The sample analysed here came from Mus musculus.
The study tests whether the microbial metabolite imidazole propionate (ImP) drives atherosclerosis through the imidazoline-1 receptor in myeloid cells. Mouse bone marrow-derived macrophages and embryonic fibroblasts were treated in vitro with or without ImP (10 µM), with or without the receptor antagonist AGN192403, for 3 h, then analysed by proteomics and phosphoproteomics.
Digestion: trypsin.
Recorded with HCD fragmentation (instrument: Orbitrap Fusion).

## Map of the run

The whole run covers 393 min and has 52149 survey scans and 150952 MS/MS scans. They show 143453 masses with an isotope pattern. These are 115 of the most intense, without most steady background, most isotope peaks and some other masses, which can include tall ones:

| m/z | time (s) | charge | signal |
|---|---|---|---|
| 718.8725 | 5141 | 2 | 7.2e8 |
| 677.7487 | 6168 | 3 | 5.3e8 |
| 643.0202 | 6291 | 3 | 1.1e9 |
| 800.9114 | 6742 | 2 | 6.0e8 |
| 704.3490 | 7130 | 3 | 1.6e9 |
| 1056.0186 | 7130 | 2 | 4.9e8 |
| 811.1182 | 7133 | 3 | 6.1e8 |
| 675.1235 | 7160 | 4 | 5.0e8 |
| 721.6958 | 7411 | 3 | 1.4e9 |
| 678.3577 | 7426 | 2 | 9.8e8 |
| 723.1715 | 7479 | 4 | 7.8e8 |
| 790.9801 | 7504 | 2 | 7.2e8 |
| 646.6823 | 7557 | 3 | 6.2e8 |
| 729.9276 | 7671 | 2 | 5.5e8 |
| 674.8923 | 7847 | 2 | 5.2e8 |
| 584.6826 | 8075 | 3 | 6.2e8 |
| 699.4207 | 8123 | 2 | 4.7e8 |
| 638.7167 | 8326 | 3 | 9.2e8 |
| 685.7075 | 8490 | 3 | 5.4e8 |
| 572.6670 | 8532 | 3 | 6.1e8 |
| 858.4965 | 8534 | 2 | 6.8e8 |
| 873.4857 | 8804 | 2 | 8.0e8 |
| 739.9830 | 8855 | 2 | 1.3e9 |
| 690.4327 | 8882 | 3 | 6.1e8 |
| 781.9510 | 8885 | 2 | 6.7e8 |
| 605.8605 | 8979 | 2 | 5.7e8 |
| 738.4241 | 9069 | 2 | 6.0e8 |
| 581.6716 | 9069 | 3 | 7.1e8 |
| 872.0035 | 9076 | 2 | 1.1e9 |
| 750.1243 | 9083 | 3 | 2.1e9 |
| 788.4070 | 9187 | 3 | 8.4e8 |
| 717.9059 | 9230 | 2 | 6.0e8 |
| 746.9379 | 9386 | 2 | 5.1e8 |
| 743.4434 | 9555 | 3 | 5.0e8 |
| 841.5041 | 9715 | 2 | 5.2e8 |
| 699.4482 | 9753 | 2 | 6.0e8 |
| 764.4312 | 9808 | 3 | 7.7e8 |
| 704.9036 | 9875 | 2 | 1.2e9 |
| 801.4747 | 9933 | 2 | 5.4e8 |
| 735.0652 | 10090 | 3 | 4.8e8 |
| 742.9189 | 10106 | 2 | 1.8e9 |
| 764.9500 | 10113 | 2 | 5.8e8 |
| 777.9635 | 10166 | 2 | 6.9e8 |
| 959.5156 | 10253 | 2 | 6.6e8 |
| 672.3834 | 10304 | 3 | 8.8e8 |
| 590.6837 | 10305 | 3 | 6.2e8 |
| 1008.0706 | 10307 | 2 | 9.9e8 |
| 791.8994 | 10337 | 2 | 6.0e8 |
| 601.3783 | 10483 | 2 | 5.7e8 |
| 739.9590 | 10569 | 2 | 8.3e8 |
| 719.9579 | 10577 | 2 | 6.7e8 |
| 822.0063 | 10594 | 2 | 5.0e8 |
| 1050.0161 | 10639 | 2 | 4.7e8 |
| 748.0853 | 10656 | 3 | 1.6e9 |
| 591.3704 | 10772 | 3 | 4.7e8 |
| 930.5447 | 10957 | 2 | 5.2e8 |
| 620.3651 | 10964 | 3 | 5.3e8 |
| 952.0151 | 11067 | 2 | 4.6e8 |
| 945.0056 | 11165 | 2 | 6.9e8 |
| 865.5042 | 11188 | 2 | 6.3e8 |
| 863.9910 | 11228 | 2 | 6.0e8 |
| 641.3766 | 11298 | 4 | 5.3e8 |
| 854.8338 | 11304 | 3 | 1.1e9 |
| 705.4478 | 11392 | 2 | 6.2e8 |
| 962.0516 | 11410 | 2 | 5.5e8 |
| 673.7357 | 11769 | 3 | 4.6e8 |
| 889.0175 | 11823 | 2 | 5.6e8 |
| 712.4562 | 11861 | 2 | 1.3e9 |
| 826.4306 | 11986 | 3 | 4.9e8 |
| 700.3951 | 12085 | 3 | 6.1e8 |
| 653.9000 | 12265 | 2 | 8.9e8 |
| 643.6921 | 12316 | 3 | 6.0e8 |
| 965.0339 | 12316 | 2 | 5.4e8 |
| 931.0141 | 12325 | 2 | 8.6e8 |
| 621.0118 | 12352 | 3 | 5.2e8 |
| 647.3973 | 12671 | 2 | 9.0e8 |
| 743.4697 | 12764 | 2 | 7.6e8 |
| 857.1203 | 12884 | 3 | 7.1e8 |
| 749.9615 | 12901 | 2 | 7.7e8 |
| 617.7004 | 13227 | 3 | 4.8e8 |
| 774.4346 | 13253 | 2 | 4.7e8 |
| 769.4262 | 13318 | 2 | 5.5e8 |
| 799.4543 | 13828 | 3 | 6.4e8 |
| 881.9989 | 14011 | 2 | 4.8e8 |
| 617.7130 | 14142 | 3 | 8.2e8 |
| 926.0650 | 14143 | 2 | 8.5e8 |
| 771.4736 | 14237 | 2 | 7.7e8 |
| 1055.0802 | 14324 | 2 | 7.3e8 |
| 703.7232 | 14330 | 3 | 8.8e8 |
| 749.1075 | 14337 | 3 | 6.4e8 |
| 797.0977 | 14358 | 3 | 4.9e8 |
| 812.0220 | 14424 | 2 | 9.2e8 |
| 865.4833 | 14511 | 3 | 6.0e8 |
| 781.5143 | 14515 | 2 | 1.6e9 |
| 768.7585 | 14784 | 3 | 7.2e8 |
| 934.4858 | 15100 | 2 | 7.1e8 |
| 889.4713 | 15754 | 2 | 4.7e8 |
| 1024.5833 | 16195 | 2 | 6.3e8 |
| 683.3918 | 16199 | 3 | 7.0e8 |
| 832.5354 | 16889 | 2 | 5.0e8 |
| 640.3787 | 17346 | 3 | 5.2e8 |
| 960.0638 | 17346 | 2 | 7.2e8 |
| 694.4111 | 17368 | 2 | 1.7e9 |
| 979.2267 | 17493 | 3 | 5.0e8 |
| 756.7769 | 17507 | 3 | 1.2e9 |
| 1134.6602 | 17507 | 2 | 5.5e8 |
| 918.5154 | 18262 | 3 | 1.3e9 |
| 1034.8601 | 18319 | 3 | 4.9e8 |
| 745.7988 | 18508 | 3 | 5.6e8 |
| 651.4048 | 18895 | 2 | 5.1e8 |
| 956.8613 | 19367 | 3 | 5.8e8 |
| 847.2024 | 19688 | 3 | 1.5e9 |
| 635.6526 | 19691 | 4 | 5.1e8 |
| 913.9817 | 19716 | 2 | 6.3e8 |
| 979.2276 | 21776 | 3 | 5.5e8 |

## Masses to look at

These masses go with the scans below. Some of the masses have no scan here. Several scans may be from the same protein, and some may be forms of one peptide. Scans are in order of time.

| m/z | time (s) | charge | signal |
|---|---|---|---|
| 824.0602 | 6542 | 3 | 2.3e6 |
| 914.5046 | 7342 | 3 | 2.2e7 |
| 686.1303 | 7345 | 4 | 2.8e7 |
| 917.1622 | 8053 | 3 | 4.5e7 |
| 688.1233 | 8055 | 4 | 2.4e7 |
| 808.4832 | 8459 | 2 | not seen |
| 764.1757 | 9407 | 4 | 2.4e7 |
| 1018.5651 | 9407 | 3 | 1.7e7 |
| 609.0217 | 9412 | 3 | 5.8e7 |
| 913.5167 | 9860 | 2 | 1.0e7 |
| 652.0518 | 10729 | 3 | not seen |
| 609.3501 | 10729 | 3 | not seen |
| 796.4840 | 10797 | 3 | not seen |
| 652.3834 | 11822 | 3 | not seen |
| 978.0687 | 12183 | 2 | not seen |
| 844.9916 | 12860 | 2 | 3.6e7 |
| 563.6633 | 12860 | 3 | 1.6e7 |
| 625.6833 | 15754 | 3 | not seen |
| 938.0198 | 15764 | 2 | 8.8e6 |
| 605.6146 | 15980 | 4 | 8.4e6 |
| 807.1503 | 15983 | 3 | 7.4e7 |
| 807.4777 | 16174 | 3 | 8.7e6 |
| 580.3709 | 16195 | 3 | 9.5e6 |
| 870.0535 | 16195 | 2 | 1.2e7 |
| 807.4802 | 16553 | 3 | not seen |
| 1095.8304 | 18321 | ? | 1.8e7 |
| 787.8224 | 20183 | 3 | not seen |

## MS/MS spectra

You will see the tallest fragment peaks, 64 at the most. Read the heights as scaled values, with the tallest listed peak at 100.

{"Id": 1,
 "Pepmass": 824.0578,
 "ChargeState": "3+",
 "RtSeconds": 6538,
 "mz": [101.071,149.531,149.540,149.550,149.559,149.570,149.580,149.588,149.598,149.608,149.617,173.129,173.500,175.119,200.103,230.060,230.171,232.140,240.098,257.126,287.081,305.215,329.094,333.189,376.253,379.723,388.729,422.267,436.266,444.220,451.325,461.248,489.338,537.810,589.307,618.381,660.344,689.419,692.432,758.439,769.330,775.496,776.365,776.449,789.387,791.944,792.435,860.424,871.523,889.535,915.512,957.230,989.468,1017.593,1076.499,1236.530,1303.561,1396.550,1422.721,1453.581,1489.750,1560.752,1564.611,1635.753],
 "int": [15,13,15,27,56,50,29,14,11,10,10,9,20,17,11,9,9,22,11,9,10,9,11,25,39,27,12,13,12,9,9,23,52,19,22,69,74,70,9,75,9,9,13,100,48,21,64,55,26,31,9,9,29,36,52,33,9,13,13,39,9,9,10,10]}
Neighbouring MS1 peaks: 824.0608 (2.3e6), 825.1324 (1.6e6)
Peak identities:
- 101.071: imm. Q
- 175.119: y1
- 200.103: int AQ
- 232.140: y2
- 257.126: int QQ
- 305.215: tag ion
- 333.189: y3
- 376.253: b1
- 444.220: y4-NH3
- 461.248: y4
- 489.338: b2
- 589.307: y5
- 618.381: b3
- 660.344: y6
- 689.419: b4
- 758.439: b5-H2O
- 776.449: b5
- 789.387: y7
- 860.424: y8
- 871.523: b6-H2O
- 889.535: b6
- 989.468: y9
- 1017.593: b7
- 1076.499: y10
- 1236.530: y11
- 1396.550: y12
- 1453.581: y13
- 1564.611: y14-NH3
Suggested sequence: [TMTpro]-AIEASLQGC[Carbamidomethyl]C[Carbamidomethyl]SEAEAQQTGR (prob. 99%)

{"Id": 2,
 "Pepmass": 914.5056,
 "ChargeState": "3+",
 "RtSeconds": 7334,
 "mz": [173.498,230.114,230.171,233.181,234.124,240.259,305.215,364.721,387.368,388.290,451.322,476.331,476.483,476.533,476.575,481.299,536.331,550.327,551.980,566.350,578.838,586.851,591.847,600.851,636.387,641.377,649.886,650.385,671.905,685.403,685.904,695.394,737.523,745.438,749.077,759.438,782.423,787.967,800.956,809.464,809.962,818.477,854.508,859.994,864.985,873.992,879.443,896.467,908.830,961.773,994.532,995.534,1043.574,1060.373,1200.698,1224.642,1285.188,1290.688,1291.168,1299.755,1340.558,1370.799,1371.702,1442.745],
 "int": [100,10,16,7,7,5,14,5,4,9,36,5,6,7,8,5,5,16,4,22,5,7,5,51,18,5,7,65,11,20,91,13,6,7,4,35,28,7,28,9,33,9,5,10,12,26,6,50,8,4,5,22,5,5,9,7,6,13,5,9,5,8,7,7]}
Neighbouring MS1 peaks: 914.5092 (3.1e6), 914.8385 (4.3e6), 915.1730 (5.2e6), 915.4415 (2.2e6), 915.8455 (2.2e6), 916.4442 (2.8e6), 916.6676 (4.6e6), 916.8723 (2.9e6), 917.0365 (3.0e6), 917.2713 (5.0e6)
Peak identities:
- 230.114: int TQ
- 305.215: tag ion
- 451.322: y1
- 550.327: b4^2
- 566.350: y2
- 591.847: b5-H2O^2
- 600.851: b5^2
- 641.377: b6-H2O^2
- 650.385: b6^2
- 685.904: b7^2
- 695.394: y3
- 737.523: b1
- 759.438: b8^2
- 782.423: y4
- 800.956: b9-H2O^2
- 809.962: b9^2
- 864.985: b10-H2O^2
- 873.992: b10^2
- 879.443: y5-NH3
- 896.467: y5
- 908.830: prec-NH3^3
- 995.534: y6
- 1200.698: b5
- 1224.642: y8
- 1299.755: b6
- 1370.799: b7
- 1371.702: y9
- 1442.745: y10
Suggested sequence: [TMTpro]-K[TMTpro]TC[Carbamidomethyl]TTVAFTQVNSEDK[TMTpro] (prob. 99%)

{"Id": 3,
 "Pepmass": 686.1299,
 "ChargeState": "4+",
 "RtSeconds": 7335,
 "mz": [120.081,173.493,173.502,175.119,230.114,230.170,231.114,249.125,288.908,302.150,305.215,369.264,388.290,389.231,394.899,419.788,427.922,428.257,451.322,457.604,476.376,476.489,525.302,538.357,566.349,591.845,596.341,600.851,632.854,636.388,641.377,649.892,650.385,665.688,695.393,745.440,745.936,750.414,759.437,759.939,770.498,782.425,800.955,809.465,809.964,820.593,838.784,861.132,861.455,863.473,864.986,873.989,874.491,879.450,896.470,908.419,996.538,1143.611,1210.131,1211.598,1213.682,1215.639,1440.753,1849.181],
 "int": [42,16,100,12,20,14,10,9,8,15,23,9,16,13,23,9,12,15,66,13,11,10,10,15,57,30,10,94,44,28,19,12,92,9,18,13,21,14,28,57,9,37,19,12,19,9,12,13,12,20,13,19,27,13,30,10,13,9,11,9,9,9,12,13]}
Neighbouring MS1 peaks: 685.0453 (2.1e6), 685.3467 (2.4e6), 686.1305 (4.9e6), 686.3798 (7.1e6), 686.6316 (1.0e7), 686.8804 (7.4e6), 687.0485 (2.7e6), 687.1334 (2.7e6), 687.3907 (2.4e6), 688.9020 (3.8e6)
The same neutral mass as scan 2, in a different charge state and at about the same time. The peaks in common include that scan's b8^2, b9^2, b10^2, y1, y2, y3, y4 and y5.
Peak identities:
- 120.081: imm. F
- 230.114: int TQ
- 231.114: int FT-H2O
- 249.125: int FT
- 305.215: tag ion
- 369.264: b1^2
- 419.788: b2^2
- 451.322: y1
- 566.349: y2
- 591.845: b5-H2O^2
- 600.851: b5^2
- 641.377: b6-H2O^2
- 650.385: b6^2
- 695.393: y3
- 759.437: b8^2
- 782.425: y4
- 800.955: b9-H2O^2
- 809.964: b9^2
- 864.986: b10-H2O^2
- 873.989: b10^2
- 874.491: b10^2 iso1
- 879.450: y5-NH3
- 896.470: y5
Suggested sequence: [TMTpro]-K[TMTpro]TC[Carbamidomethyl]TTVAFTQVNSEDK[TMTpro] (prob. 99%)

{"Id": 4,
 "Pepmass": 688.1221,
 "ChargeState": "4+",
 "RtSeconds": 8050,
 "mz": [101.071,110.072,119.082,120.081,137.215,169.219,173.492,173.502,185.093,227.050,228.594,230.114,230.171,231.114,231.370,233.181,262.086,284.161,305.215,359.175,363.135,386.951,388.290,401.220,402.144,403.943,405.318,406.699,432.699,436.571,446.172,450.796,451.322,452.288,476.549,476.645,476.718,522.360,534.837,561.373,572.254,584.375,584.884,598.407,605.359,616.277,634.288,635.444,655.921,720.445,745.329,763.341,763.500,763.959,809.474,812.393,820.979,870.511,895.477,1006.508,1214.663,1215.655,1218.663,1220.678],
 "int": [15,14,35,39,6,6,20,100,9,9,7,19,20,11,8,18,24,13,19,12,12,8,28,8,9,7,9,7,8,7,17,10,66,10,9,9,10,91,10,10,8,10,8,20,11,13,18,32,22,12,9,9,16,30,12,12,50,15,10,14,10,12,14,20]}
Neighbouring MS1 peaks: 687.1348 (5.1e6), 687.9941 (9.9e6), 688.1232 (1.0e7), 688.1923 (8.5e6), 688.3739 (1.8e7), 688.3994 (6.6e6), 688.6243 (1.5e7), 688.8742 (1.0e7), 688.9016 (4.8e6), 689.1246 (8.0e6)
Peak identities:
- 101.071: imm. Q
- 120.081: imm. F
- 230.114: int TQ
- 262.086: b2
- 305.215: tag ion
- 363.135: b3
- 446.172: b4-H2O
- 451.322: y1
- 522.360: y2
- 561.373: int K[TMTpro]GA
- 598.407: y6^2
- 605.359: int DK[TMTpro]G
- 616.277: b6-H2O
- 634.288: b6
- 635.444: y3
- 655.921: y7^2
- 720.445: y8^2
- 763.341: b7-H2O
- 763.500: y5
- 763.959: y9^2
- 820.979: y10^2
- 870.511: y11^2
Suggested sequence: TC[Carbamidomethyl]TTVAFTQVNSEDK[TMTpro]GALAK[TMTpro] (prob. 99%)

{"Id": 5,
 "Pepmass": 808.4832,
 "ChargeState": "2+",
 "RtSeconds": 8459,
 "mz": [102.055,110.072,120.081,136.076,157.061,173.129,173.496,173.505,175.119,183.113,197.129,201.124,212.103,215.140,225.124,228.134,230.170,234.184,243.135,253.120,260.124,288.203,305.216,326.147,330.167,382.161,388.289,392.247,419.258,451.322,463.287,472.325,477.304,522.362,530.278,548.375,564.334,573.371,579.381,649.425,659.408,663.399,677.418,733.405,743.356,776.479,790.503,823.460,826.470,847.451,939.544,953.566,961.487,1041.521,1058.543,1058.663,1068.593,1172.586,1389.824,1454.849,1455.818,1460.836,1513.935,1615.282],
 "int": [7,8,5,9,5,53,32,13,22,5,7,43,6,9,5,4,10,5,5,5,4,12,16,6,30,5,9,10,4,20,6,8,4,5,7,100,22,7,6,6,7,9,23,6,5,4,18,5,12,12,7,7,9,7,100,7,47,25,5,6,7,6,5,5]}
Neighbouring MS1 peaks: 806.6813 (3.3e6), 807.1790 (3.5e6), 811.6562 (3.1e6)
Peak identities:
- 136.076: imm. Y
- 305.216: tag ion
- 392.247: b1
- 451.322: y1
- 463.287: b2
- 548.375: y2
- 564.334: b3
- 649.425: a4
- 659.408: b4-H2O
- 663.399: y3
- 677.418: b4
- 790.503: b5
- 826.470: y4
- 939.544: y5
- 953.566: b6
- 1068.593: b7
Suggested sequence: [TMTpro]-SATIIYDPK[TMTpro] (prob. 99%)

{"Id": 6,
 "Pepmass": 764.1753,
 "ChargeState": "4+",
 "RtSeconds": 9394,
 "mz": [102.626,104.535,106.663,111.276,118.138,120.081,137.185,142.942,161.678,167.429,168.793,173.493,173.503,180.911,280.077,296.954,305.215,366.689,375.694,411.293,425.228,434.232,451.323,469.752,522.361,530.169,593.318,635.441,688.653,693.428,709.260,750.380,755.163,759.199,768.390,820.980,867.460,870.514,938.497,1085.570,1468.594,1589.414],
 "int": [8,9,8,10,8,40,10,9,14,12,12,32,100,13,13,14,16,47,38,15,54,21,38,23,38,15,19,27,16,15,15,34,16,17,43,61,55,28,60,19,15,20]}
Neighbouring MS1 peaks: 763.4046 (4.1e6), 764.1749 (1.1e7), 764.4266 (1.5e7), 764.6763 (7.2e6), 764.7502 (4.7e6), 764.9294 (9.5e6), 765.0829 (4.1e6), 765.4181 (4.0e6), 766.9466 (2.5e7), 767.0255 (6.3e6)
Compared with scan 4, this peptide measures about 304.21 Da heavier. Recurring here: scan 4's y1, y2, y3, y10^2 and y11^2. Moved by the same mass: scan 4's b6 to 938.497.
Peak identities:
- 120.081: imm. F
- 305.215: tag ion
- 451.323: y1
- 522.361: y2
- 635.441: y3
- 750.380: b4-H2O
- 768.390: b4
- 820.980: y10^2
- 867.460: b5
- 870.514: y11^2
- 938.497: b6
- 1085.570: b7
Suggested sequence: [TMTpro]-TC[Carbamidomethyl]TTVAFTQVNSEDK[TMTpro]GALAK[TMTpro] (prob. 90%)

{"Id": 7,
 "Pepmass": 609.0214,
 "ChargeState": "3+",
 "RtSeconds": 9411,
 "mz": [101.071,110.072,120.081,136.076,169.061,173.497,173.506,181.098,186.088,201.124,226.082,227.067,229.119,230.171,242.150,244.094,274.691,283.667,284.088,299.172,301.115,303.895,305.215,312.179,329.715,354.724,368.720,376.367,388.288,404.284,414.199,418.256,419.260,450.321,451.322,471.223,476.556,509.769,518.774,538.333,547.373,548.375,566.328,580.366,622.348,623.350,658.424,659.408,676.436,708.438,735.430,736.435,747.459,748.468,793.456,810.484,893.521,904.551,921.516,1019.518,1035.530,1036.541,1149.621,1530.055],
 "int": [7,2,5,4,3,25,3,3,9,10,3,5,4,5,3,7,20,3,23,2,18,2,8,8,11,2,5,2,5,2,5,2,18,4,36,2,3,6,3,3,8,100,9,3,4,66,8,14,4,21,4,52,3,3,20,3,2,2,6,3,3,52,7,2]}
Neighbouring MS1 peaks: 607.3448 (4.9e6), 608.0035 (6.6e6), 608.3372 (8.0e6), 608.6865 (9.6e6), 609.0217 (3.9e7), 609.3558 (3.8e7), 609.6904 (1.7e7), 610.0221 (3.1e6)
Peak identities:
- 101.071: imm. Q
- 120.081: imm. F
- 186.088: int GQ
- 201.124: int DI-CO
- 229.119: int DI
- 242.150: int IQ
- 244.094: int QD
- 274.691: y2^2
- 299.172: int IGQ
- 301.115: int GQD
- 305.215: tag ion
- 414.199: int IGQD
- 419.260: b1
- 451.322: y1
- 538.333: a2
- 548.375: y2
- 566.328: b2
- 623.350: b3
- 658.424: y3-H2O
- 659.408: y3-NH3
- 676.436: y3
- 708.438: a4
- 736.435: b4
- 793.456: b5
- 893.521: a6
- 904.551: y5
- 921.516: b6
- 1019.518: b7-NH3
- 1036.541: b7
- 1149.621: b8
Suggested sequence: [TMTpro]-NFGIGQDIQPK[TMTpro] (prob. 99%)

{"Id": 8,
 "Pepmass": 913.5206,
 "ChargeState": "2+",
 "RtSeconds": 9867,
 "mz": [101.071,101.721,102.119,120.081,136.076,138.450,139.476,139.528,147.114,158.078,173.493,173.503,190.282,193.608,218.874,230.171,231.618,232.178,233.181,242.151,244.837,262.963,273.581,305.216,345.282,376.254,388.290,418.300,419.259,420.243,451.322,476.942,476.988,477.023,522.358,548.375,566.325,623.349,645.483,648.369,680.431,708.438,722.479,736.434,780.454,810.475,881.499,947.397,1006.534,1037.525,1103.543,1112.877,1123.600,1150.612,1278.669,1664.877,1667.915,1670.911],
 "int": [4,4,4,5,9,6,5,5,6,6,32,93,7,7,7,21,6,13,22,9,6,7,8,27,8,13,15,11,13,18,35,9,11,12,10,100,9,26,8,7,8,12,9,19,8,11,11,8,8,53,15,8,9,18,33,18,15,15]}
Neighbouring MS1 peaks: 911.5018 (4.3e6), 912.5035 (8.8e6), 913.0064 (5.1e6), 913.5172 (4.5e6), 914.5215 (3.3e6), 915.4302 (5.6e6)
Relative to scan 7, the neutral mass is about 0.98 Da heavier. Shared peaks include that scan's b1, b2, b3, b4, y1 and y2. Moved by the same mass: scan 7's b7 to 1037.525, b8 to 1150.612.
Peak identities:
- 101.071: imm. Q
- 120.081: imm. F
- 305.216: tag ion
- 419.259: b1
- 451.322: y1
- 548.375: y2
- 566.325: b2
- 623.349: b3
- 708.438: a4
- 736.434: b4
- 1037.525: b7
- 1150.612: b8
- 1278.669: b9
Suggested sequence: [TMTpro]-NFGIGQ[Deamidated]DIQPK[TMTpro] (prob. 95%)

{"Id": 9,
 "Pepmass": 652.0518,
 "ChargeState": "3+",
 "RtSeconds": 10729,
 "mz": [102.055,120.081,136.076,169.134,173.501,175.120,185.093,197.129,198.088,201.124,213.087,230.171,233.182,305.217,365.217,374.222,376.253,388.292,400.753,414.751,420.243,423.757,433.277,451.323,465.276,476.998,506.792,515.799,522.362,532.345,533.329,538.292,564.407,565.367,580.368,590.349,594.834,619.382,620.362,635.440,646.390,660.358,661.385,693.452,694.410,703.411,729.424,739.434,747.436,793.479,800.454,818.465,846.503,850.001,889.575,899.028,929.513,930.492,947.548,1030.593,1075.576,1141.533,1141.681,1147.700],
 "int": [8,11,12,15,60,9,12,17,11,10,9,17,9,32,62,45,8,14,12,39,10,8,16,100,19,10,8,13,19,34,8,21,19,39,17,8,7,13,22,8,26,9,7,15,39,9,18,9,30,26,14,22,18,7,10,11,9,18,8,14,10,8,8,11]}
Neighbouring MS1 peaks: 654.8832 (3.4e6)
Peak identities:
- 102.055: imm. E
- 305.217: tag ion
- 376.253: b1
- 433.277: b2
- 451.323: y1
- 532.345: b3
- 565.367: y2
- 646.390: b4
- 694.410: y3
- 729.424: b5-H2O
- 747.436: b5
- 793.479: y4
- 846.503: b6
- 947.548: b7
- 1030.593: b8-H2O
Suggested sequence: [TMTpro]-AGVNTVTTLVENK[TMTpro] (prob. 99%)

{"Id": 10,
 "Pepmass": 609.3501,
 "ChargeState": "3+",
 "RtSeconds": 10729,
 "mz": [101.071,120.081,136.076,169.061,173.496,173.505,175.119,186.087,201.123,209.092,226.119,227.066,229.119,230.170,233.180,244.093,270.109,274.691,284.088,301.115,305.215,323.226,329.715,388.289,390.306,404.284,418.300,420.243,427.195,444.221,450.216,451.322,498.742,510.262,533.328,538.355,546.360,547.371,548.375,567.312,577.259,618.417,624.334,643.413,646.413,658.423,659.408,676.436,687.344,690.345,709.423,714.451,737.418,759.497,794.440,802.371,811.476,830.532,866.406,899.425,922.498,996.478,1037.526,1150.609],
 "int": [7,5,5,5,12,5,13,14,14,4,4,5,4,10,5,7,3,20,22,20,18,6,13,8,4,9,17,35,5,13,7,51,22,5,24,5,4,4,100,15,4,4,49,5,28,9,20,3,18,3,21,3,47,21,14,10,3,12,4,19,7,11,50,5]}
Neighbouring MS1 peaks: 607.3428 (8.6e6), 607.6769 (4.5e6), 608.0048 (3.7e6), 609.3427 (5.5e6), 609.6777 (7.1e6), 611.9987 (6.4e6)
The same neutral mass as scan 8, at another charge, but 14 min later. A modification may sit on another residue here, which would move the fragments between the two sites. The peaks in common include that scan's b7, b8, y1 and y2.
Peak identities:
- 101.071: imm. Q
- 120.081: imm. F
- 186.087: int GQ
- 201.123: int DI-CO
- 226.119: int QP
- 229.119: int DI
- 244.093: int QD
- 274.691: y2^2
- 301.115: int GQD
- 305.215: tag ion
- 420.243: b1
- 451.322: y1
- 548.375: y2
- 567.312: b2
- 624.334: b3
- 658.423: y3-H2O
- 659.408: y3-NH3
- 676.436: y3
- 709.423: a4
- 737.418: b4
- 794.440: b5
- 922.498: b6
- 1037.526: b7
- 1150.609: b8
Suggested sequence: [TMTpro]-N[Deamidated]FGIGQDIQPK[TMTpro] (prob. 99%)

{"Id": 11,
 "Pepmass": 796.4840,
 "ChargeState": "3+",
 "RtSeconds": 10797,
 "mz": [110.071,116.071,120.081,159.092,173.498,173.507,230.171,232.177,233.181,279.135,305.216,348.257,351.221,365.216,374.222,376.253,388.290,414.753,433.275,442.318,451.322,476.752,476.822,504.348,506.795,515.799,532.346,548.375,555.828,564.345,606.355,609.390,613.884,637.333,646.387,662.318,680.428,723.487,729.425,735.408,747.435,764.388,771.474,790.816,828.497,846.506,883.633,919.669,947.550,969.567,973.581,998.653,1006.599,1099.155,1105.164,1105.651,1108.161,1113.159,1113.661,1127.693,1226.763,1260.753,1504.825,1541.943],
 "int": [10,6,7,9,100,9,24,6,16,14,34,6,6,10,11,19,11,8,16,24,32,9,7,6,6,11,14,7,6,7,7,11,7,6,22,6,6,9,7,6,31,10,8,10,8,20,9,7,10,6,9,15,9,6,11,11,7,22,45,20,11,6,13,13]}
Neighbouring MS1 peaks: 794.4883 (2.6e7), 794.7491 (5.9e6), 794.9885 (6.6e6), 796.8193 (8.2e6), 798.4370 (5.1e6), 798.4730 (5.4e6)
Against scan 9, this peptide measures about 433.30 Da heavier. Shared peaks include that scan's b1, b2, b3, b4, b5, b6, b7 and y1. Shifted by that mass: that scan's y2 to 998.653 (y3 here), y3 to 1127.693 (y4 here), y4 to 1226.763 (y5 here).
Peak identities:
- 305.216: tag ion
- 348.257: a1
- 376.253: b1
- 433.275: b2
- 442.318: y2^2
- 451.322: y1
- 504.348: a3
- 532.346: b3
- 564.345: y4^2
- 613.884: y5^2
- 646.387: b4
- 729.425: b5-H2O
- 747.435: b5
- 771.474: y8^2
- 790.816: prec-NH3^3
- 828.497: b6-H2O
- 846.506: b6
- 883.633: y2
- 947.550: b7
- 969.567: y12-NH3^2
- 998.653: y3
- 1006.599: y13^2
- 1127.693: y4
- 1226.763: y5
- 1260.753: b10
- 1504.825: b12
- 1541.943: y8
Suggested sequence: [TMTpro]-AGVNTVTTLVEN[Deamidated]K[TMTpro]K[TMTpro] (prob. 99%)

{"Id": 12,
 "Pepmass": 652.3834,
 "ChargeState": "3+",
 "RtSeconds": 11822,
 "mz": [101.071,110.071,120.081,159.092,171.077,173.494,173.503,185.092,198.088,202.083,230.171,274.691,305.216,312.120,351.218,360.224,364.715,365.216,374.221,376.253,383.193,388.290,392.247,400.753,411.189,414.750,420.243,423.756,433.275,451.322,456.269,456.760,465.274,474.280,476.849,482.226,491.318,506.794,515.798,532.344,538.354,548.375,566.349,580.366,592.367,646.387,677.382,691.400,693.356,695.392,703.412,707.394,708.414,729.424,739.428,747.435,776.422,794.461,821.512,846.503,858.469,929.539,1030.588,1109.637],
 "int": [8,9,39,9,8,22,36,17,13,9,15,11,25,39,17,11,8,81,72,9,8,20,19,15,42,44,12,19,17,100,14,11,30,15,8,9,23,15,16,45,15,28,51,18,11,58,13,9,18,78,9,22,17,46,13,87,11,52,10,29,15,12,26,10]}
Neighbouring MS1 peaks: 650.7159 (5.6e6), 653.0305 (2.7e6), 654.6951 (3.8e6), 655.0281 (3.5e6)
Against scan 9, the neutral mass is about 0.99 Da heavier. The peaks in common include scan 9's b1, b2, b3, b4, b5, b6 and y1. Shifted by that mass: scan 9's y2 to 566.349, y3 to 695.392, y4 to 794.461.
Peak identities:
- 305.216: tag ion
- 376.253: b1
- 433.275: b2
- 451.322: y1
- 532.344: b3
- 566.349: y2
- 646.387: b4
- 677.382: y3-H2O
- 695.392: y3
- 729.424: b5-H2O
- 747.435: b5
- 794.461: y4
- 846.503: b6
- 929.539: b7-H2O
- 1030.588: b8-H2O
- 1109.637: y7
Suggested sequence: [TMTpro]-AGVNTVTTLVEN[Deamidated]K[TMTpro] (prob. 99%)

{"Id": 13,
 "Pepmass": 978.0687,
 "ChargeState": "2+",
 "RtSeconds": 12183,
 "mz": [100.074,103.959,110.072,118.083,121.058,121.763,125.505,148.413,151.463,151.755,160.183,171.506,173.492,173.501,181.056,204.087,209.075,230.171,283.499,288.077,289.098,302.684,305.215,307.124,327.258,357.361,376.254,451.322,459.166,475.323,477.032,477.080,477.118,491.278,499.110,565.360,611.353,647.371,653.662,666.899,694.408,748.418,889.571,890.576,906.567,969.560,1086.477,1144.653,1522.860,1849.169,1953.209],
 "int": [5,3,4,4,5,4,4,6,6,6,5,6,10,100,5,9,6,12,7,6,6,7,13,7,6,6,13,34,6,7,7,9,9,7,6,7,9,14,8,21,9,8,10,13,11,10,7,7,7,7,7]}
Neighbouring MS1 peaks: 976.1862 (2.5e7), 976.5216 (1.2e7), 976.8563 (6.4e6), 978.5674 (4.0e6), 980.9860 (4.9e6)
Compared with scan 9, the neutral mass is about 0.99 Da heavier. The peaks in common include that scan's b1, y1, y2 and y3. Moved by the same mass: that scan's b4 to 647.371, b5 to 748.418.
Peak identities:
- 305.215: tag ion
- 376.254: b1
- 451.322: y1
- 565.360: y2
- 647.371: b4
- 694.408: y3
- 748.418: b5
- 906.567: y5
- 969.560: prec-NH3^2
- 1144.653: b9-H2O
- 1522.860: y11
Suggested sequence: [TMTpro]-AGVN[Deamidated]TVTTLVENK[TMTpro] (prob. 98%)

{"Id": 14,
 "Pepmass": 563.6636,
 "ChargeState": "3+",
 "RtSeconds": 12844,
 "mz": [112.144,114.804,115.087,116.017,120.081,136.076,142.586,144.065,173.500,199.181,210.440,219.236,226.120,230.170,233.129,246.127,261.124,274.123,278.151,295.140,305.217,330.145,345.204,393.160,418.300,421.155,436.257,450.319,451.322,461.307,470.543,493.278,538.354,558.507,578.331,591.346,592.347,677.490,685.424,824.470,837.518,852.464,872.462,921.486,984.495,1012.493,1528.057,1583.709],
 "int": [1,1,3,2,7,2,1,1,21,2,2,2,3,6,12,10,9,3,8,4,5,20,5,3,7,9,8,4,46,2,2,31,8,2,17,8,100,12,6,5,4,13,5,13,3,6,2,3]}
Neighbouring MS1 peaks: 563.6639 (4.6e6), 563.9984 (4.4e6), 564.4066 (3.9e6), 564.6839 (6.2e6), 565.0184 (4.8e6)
Peak identities:
- 136.076: imm. Y
- 233.129: int PY-CO
- 246.127: int C[Carbamidomethyl]I-CO
- 261.124: int PY
- 274.123: int C[Carbamidomethyl]I
- 305.217: tag ion
- 421.155: int PYC[Carbamidomethyl]
- 436.257: b1
- 451.322: y1
- 493.278: b2
- 592.347: b3
- 677.490: y3
- 824.470: a5
- 837.518: y4
- 852.464: b5
- 984.495: a6
- 1012.493: b6
Suggested sequence: [TMTpro]-MGVPYC[Carbamidomethyl]IIK[TMTpro] (prob. 99%)

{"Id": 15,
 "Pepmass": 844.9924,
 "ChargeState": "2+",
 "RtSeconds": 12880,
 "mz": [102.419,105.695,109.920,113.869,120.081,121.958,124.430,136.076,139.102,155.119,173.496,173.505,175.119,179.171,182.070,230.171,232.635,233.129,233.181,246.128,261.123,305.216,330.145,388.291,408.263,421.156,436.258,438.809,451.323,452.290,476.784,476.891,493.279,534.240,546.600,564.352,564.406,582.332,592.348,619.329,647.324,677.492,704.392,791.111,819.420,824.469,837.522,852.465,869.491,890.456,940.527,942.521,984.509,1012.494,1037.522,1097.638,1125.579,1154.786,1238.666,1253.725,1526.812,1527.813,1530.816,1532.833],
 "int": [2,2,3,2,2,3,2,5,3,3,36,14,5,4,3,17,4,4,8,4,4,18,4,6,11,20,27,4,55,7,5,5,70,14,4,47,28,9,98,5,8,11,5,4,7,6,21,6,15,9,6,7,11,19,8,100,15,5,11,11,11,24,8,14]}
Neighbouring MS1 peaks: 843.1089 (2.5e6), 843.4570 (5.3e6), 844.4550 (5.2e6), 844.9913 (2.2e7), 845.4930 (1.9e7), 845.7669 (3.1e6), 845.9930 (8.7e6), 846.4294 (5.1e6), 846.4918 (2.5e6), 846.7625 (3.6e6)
The same neutral mass as scan 14, at another charge. Shared peaks include scan 14's b1, b2, b3, b5, b6, y1, y3 and y4.
Peak identities:
- 136.076: imm. Y
- 233.129: int PY-CO
- 261.123: int PY
- 305.216: tag ion
- 408.263: a1
- 421.156: int PYC[Carbamidomethyl]
- 436.258: b1
- 451.323: y1
- 493.279: b2
- 534.240: int PYC[Carbamidomethyl]I
- 564.352: a3
- 564.406: y2
- 592.348: b3
- 647.324: int PYC[Carbamidomethyl]II
- 677.492: y3
- 824.469: a5
- 837.522: y4
- 852.465: b5
- 1012.494: b6
- 1097.638: y6
- 1125.579: b7
- 1238.666: b8
- 1253.725: y8
Suggested sequence: [TMTpro]-MGVPYC[Carbamidomethyl]IIK[TMTpro] (prob. 99%)

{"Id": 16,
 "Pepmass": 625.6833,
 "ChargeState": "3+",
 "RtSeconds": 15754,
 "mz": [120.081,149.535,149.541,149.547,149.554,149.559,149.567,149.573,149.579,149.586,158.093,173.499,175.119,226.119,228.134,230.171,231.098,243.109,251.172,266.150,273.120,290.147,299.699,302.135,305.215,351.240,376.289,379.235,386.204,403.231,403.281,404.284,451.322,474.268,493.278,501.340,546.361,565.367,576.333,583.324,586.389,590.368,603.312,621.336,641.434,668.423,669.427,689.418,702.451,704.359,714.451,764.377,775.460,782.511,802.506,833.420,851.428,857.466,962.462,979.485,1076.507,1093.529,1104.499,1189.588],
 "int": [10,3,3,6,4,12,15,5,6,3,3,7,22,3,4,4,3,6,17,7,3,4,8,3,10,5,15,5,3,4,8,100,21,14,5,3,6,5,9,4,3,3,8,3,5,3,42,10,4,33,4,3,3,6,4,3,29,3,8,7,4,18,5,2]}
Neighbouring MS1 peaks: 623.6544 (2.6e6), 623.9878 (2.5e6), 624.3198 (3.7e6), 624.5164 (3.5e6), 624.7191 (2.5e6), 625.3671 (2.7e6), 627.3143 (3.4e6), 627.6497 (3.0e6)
Peak identities:
- 120.081: imm. F
- 158.093: y1-NH3
- 175.119: y1
- 228.134: int IN
- 231.098: int TQ[Deamidated]
- 243.109: int NQ
- 266.150: int PPA
- 273.120: y2-NH3
- 290.147: y2
- 302.135: int TQ[Deamidated]A
- 305.215: tag ion
- 376.289: a1
- 379.235: int PPAI
- 386.204: y3-NH3
- 403.231: y3
- 404.284: b1
- 474.268: y4
- 493.278: int PPAIN
- 501.340: b2
- 603.312: y5
- 621.336: int PPAINQ
- 641.434: a4
- 669.427: b4
- 704.359: y6
- 782.511: b5
- 833.420: y7-H2O
- 851.428: y7
- 962.462: y8-NH3
- 979.485: y8
- 1076.507: y9-NH3
- 1093.529: y9
- 1189.588: y10-NH3
Suggested sequence: [TMTpro]-VPPAINQFTQ[Deamidated]ALDR (prob. 99%)

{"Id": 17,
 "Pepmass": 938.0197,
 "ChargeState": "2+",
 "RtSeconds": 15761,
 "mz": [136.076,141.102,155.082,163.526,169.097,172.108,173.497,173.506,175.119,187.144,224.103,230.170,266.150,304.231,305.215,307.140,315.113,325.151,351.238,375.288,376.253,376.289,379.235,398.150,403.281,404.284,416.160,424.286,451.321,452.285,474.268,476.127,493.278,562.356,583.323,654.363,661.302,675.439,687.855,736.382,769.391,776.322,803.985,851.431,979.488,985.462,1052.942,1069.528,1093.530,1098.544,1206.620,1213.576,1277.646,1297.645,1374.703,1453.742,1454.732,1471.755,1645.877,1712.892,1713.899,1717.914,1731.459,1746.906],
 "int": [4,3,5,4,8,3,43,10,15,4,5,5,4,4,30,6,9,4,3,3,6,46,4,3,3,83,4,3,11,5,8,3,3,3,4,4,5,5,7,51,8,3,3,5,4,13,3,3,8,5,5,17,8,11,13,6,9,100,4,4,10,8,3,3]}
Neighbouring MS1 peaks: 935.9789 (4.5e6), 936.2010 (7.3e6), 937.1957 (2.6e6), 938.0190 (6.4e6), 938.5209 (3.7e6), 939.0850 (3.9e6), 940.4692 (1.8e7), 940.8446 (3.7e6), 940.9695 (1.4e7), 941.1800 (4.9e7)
Same neutral mass as scan 16, at another charge and at about the same time. The peaks in common include that scan's b1, y1, y4, y7, y8 and y9.
Peak identities:
- 141.102: int PA-CO
- 169.097: int PA
- 175.119: y1
- 266.150: int PPA
- 305.215: tag ion
- 376.289: a1
- 379.235: int PPAI
- 404.284: b1
- 474.268: y4
- 493.278: int PPAIN
- 687.855: y12^2
- 736.382: y13^2
- 851.431: y7
- 979.488: y8
- 1093.530: y9
- 1206.620: y10
- 1277.646: y11
- 1374.703: y12
- 1453.742: y13-H2O
- 1454.732: y13-NH3
- 1471.755: y13
Suggested sequence: [TMTpro]-VPPAINQFTQ[Deamidated]ALDR (prob. 90%)

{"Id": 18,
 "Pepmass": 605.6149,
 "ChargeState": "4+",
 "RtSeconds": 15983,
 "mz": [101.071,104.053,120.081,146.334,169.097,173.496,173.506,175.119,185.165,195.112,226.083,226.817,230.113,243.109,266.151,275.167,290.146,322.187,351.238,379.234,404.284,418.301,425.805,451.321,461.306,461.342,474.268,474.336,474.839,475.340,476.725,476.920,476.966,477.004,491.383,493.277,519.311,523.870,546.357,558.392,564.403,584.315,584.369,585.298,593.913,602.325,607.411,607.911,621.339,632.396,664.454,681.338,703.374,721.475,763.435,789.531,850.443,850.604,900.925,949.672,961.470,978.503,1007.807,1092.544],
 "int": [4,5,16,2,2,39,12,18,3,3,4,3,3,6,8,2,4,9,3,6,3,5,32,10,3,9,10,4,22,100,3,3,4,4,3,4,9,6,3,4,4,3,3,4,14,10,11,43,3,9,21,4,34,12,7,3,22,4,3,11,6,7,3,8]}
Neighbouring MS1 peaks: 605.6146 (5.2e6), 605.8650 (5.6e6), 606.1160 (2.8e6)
Relative to scan 16, the neutral mass is about 544.40 Da heavier. Shared peaks include that scan's y1, y2 and y4.
Peak identities:
- 101.071: imm. Q
- 120.081: imm. F
- 169.097: int PA
- 175.119: y1
- 195.112: int PP
- 230.113: int TQ
- 243.109: int NQ
- 266.151: int PPA
- 290.146: y2
- 379.234: int PPAI
- 418.301: b1
- 425.805: b2^2
- 474.268: y4
- 475.340: b3^2
- 493.277: int PPAIN
- 523.870: b4^2
- 584.315: y5-H2O
- 585.298: y5-NH3
- 602.325: y5
- 607.911: b6^2
- 621.339: int PPAINQ
- 664.454: b7^2
- 703.374: y6
- 721.475: b8^2
- 850.443: y7
- 850.604: b2
- 949.672: b3
- 961.470: y8-NH3
- 978.503: y8
- 1092.544: y9
Suggested sequence: [TMTpro]-LK[TMTpro]VPPAINQFTQALDR (prob. 99%)

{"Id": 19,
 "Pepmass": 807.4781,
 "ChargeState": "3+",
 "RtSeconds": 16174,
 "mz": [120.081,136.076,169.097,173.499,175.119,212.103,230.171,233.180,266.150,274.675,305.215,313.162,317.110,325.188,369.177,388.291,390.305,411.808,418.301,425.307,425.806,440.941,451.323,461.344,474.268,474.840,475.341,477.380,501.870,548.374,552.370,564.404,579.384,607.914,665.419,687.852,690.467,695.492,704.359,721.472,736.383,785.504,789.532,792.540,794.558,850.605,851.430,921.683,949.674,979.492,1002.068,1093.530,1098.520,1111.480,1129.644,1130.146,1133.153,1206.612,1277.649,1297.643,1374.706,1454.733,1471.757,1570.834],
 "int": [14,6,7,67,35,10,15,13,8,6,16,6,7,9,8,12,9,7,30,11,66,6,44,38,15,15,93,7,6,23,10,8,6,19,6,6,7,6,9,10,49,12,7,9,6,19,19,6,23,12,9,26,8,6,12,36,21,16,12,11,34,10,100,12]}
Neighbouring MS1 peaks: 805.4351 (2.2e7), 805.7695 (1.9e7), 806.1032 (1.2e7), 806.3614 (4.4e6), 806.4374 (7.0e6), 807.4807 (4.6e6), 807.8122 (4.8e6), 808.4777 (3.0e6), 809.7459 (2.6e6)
Compared with scan 18, this peptide measures about 0.98 Da heavier. Recurring here: scan 18's b2, b2^2, b3, b3^2, b6^2, b8^2, y1 and y4. Shifted by that mass: scan 18's y6 to 704.359, y7 to 851.430, y8 to 979.492, y9 to 1093.530.
Peak identities:
- 120.081: imm. F
- 169.097: int PA
- 175.119: y1
- 266.150: int PPA
- 305.215: tag ion
- 390.305: a1
- 418.301: b1
- 425.806: b2^2
- 474.268: y4
- 475.341: b3^2
- 607.914: b6^2
- 687.852: y12^2
- 704.359: y6
- 721.472: b8^2
- 736.383: y13^2
- 785.504: b9^2
- 850.605: b2
- 851.430: y7
- 921.683: a3
- 949.674: b3
- 979.492: y8
- 1002.068: y15^2
- 1093.530: y9
- 1206.612: y10
- 1277.649: y11
- 1374.706: y12
- 1454.733: y13-NH3
- 1471.757: y13
- 1570.834: y14
Suggested sequence: [TMTpro]-LK[TMTpro]VPPAINQFTQ[Deamidated]ALDR (prob. 98%)

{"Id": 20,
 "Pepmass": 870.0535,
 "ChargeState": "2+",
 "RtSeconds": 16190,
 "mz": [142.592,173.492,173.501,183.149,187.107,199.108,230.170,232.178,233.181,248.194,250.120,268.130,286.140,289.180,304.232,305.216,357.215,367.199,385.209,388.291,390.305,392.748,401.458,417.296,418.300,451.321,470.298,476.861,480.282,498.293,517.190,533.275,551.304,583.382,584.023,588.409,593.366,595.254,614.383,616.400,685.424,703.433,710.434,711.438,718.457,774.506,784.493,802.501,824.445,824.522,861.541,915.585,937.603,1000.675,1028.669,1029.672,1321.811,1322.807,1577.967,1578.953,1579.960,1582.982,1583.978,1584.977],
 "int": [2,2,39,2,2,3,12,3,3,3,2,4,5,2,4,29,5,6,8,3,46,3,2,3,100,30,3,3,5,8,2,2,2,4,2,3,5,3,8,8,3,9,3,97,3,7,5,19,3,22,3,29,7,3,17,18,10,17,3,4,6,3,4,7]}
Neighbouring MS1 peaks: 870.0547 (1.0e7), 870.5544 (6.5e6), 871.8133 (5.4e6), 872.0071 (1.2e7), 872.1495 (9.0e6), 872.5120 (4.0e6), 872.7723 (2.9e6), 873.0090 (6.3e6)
Peak identities:
- 187.107: int SV
- 199.108: int PT
- 268.130: int PTS-H2O
- 286.140: int PTS
- 305.216: tag ion
- 385.209: int PTSV
- 390.305: a1
- 418.300: b1
- 451.321: y1
- 498.293: int PTSVL
- 588.409: a3
- 614.383: y2
- 616.400: b3
- 685.424: b4-H2O
- 703.433: b4
- 711.438: y3
- 774.506: a5
- 784.493: b5-H2O
- 802.501: b5
- 824.522: y4
- 861.541: prec-NH3^2
- 915.585: b6
- 937.603: y5
- 1000.675: a7
- 1028.669: b7
- 1029.672: b7 iso1
- 1321.811: y9
Suggested sequence: [TMTpro]-LPTSVLLPYK[TMTpro] (prob. 99%)

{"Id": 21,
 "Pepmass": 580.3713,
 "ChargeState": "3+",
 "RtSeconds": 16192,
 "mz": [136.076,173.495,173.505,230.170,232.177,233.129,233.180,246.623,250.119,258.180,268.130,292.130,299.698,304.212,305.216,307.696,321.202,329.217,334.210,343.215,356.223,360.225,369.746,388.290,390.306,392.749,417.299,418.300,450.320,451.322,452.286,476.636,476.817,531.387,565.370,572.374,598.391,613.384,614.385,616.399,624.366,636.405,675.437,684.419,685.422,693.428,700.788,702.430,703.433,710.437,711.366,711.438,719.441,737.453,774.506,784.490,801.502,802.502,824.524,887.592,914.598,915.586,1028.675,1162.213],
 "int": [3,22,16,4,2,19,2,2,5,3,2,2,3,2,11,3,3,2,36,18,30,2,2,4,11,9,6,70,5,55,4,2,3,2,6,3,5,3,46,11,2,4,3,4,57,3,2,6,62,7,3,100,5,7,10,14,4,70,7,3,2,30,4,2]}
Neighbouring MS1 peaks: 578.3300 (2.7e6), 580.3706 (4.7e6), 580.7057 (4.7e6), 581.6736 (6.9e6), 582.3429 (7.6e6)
The same neutral mass as scan 20, at another charge and at about the same time. The peaks in common include scan 20's b4, b5, b6, b7, y1, y2, y3 and y4.
Peak identities:
- 136.076: imm. Y
- 305.216: tag ion
- 307.696: y2^2
- 356.223: y3^2
- 390.306: a1
- 418.300: b1
- 451.322: y1
- 598.391: b3-H2O
- 614.385: y2
- 616.399: b3
- 675.437: a4
- 685.422: b4-H2O
- 693.428: y3-H2O
- 703.433: b4
- 711.438: y3
- 774.506: a5
- 784.490: b5-H2O
- 802.502: b5
- 824.524: y4
- 887.592: a6
- 915.586: b6
- 1028.675: b7
Suggested sequence: [TMTpro]-LPTSVLLPYK[TMTpro] (prob. 99%)

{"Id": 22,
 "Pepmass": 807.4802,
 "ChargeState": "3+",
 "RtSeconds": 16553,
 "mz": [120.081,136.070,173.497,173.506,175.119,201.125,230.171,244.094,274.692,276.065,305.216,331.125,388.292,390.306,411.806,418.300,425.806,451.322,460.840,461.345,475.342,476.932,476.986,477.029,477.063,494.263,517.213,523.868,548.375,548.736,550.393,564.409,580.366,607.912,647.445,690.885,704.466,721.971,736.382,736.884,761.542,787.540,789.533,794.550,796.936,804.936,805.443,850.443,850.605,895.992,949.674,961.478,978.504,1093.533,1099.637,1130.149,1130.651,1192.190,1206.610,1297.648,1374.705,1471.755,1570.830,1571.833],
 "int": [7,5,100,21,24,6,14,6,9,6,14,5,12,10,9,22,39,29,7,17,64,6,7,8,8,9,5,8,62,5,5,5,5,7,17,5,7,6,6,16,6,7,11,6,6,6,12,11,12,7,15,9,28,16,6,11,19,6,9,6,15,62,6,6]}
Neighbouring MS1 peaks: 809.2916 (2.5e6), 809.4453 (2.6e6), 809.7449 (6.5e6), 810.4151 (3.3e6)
The same precursor as scan 19, but 6 min later. A modification may sit on another residue here, which would move the fragments between the two sites. The peaks in common include that scan's b6^2, y1, y9, y10, y12, y13, y13^2 and y14.
Peak identities:
- 120.081: imm. F
- 175.119: y1
- 244.094: int N[Deamidated]Q
- 305.216: tag ion
- 390.306: a1
- 418.300: b1
- 425.806: b2^2
- 475.342: b3^2
- 494.263: int PPAIN[Deamidated]
- 523.868: b4^2
- 607.912: b6^2
- 721.971: b8^2
- 736.382: y13^2
- 850.443: y7
- 850.605: b2
- 949.674: b3
- 961.478: y8-NH3
- 978.504: y8
- 1093.533: y9
- 1206.610: y10
- 1374.705: y12
- 1471.755: y13
- 1570.830: y14
- 1571.833: y14 iso1
Suggested sequence: [TMTpro]-LK[TMTpro]VPPAIN[Deamidated]QFTQALDR (prob. 99%)

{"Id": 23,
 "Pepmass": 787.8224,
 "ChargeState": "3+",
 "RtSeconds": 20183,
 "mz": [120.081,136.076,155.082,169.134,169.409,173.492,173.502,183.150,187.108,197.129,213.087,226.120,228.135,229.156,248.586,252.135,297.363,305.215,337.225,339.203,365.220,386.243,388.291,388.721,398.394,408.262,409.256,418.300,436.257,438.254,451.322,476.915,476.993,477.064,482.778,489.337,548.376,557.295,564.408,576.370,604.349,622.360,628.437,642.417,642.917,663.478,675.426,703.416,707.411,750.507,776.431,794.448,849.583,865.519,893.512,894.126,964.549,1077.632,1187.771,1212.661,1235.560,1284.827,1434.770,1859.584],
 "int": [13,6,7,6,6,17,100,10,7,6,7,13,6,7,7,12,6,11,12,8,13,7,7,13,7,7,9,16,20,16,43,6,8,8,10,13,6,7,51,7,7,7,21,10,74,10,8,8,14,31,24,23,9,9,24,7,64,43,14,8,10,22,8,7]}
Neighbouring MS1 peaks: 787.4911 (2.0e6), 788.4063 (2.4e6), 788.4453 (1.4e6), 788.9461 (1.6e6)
Peak identities:
- 155.082: int PG
- 187.108: int SV
- 252.135: int PPG
- 305.215: tag ion
- 339.203: int PGLA
- 365.220: int LPPG
- 436.257: int PPGLA
- 451.322: y1
- 489.337: b2
- 548.376: a3
- 564.408: y2
- 576.370: b3
- 642.917: y10^2
- 663.478: y3
- 707.411: b4
- 750.507: y4
- 776.431: b5-H2O
- 794.448: b5
- 849.583: y5
- 865.519: a6
- 893.512: b6
- 964.549: b7
- 1077.632: b8
- 1187.771: y9
- 1284.827: y10
Suggested sequence: [TMTpro]-ALSMSVALPPGLAVSVLK[TMTpro] (prob. 98%)

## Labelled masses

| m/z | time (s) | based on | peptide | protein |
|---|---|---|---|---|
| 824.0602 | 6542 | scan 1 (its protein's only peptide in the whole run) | [TMTpro]-AIEASLQGC[Carbamidomethyl]C[Carbamidomethyl]SEAEAQQTGR | Garre1 (rests on one peptide) |
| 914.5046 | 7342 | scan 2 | [TMTpro]-K[TMTpro]TC[Carbamidomethyl]TTVAFTQVNSEDK[TMTpro] | Rpl7a |
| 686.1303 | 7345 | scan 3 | [TMTpro]-K[TMTpro]TC[Carbamidomethyl]TTVAFTQVNSEDK[TMTpro] | Rpl7a |
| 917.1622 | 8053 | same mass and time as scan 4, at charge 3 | TC[Carbamidomethyl]TTVAFTQVNSEDK[TMTpro]GALAK[TMTpro] | Rpl7a |
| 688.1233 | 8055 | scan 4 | TC[Carbamidomethyl]TTVAFTQVNSEDK[TMTpro]GALAK[TMTpro] | Rpl7a |
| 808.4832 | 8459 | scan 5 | [TMTpro]-SATIIYDPK[TMTpro] | Atp7a |
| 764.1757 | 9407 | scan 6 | [TMTpro]-TC[Carbamidomethyl]TTVAFTQVNSEDK[TMTpro]GALAK[TMTpro] | Rpl7a |
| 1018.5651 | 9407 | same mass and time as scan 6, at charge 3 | [TMTpro]-TC[Carbamidomethyl]TTVAFTQVNSEDK[TMTpro]GALAK[TMTpro] | Rpl7a |
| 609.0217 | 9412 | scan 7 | [TMTpro]-NFGIGQDIQPK[TMTpro] | Rpl7a |
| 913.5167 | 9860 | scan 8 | [TMTpro]-NFGIGQ[Deamidated]DIQPK[TMTpro] | Rpl7a |
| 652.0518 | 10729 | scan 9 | [TMTpro]-AGVNTVTTLVENK[TMTpro] | Rpl7a |
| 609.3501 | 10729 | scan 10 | [TMTpro]-N[Deamidated]FGIGQDIQPK[TMTpro] | Rpl7a |
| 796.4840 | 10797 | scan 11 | [TMTpro]-AGVNTVTTLVEN[Deamidated]K[TMTpro]K[TMTpro] | Rpl7a |
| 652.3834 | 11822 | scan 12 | [TMTpro]-AGVNTVTTLVEN[Deamidated]K[TMTpro] | Rpl7a |
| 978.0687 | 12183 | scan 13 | [TMTpro]-AGVN[Deamidated]TVTTLVENK[TMTpro] | Rpl7a |
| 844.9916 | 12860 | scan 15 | [TMTpro]-MGVPYC[Carbamidomethyl]IIK[TMTpro] | Rpl7a |
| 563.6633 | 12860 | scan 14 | [TMTpro]-MGVPYC[Carbamidomethyl]IIK[TMTpro] | Rpl7a |
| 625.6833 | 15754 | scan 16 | [TMTpro]-VPPAINQFTQ[Deamidated]ALDR | Rpl7a |
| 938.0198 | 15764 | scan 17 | [TMTpro]-VPPAINQFTQ[Deamidated]ALDR | Rpl7a |
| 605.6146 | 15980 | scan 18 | [TMTpro]-LK[TMTpro]VPPAINQFTQALDR | Rpl7a |
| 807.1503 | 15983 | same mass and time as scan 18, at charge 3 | [TMTpro]-LK[TMTpro]VPPAINQFTQALDR | Rpl7a |
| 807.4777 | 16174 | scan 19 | [TMTpro]-LK[TMTpro]VPPAINQFTQ[Deamidated]ALDR | Rpl7a |
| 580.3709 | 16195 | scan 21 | [TMTpro]-LPTSVLLPYK[TMTpro] | Mms19 |
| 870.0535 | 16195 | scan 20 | [TMTpro]-LPTSVLLPYK[TMTpro] | Mms19 |
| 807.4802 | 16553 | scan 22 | [TMTpro]-LK[TMTpro]VPPAIN[Deamidated]QFTQALDR | Rpl7a |
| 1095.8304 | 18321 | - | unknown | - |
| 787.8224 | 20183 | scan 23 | [TMTpro]-ALSMSVALPPGLAVSVLK[TMTpro] | Mms19 |

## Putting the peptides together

- Scans 2, 3, 4, 6, 7, 8, 9, 10, 11, 12, 13, 14, 15, 16, 17, 18, 19 and 22: 8 peptides of Large ribosomal subunit protein eL8 (Rpl7a, P12970). These scans cover residues 38-48, 74-89, 138-151, 177-185 and 197-217 of its 266 residues.
- Scans 20, 21 and 23: 2 peptides of MMS19 nucleotide excision repair protein homolog (Mms19, Q9D071). These scans cover residues 116-133 and 985-994 of its 1031 residues.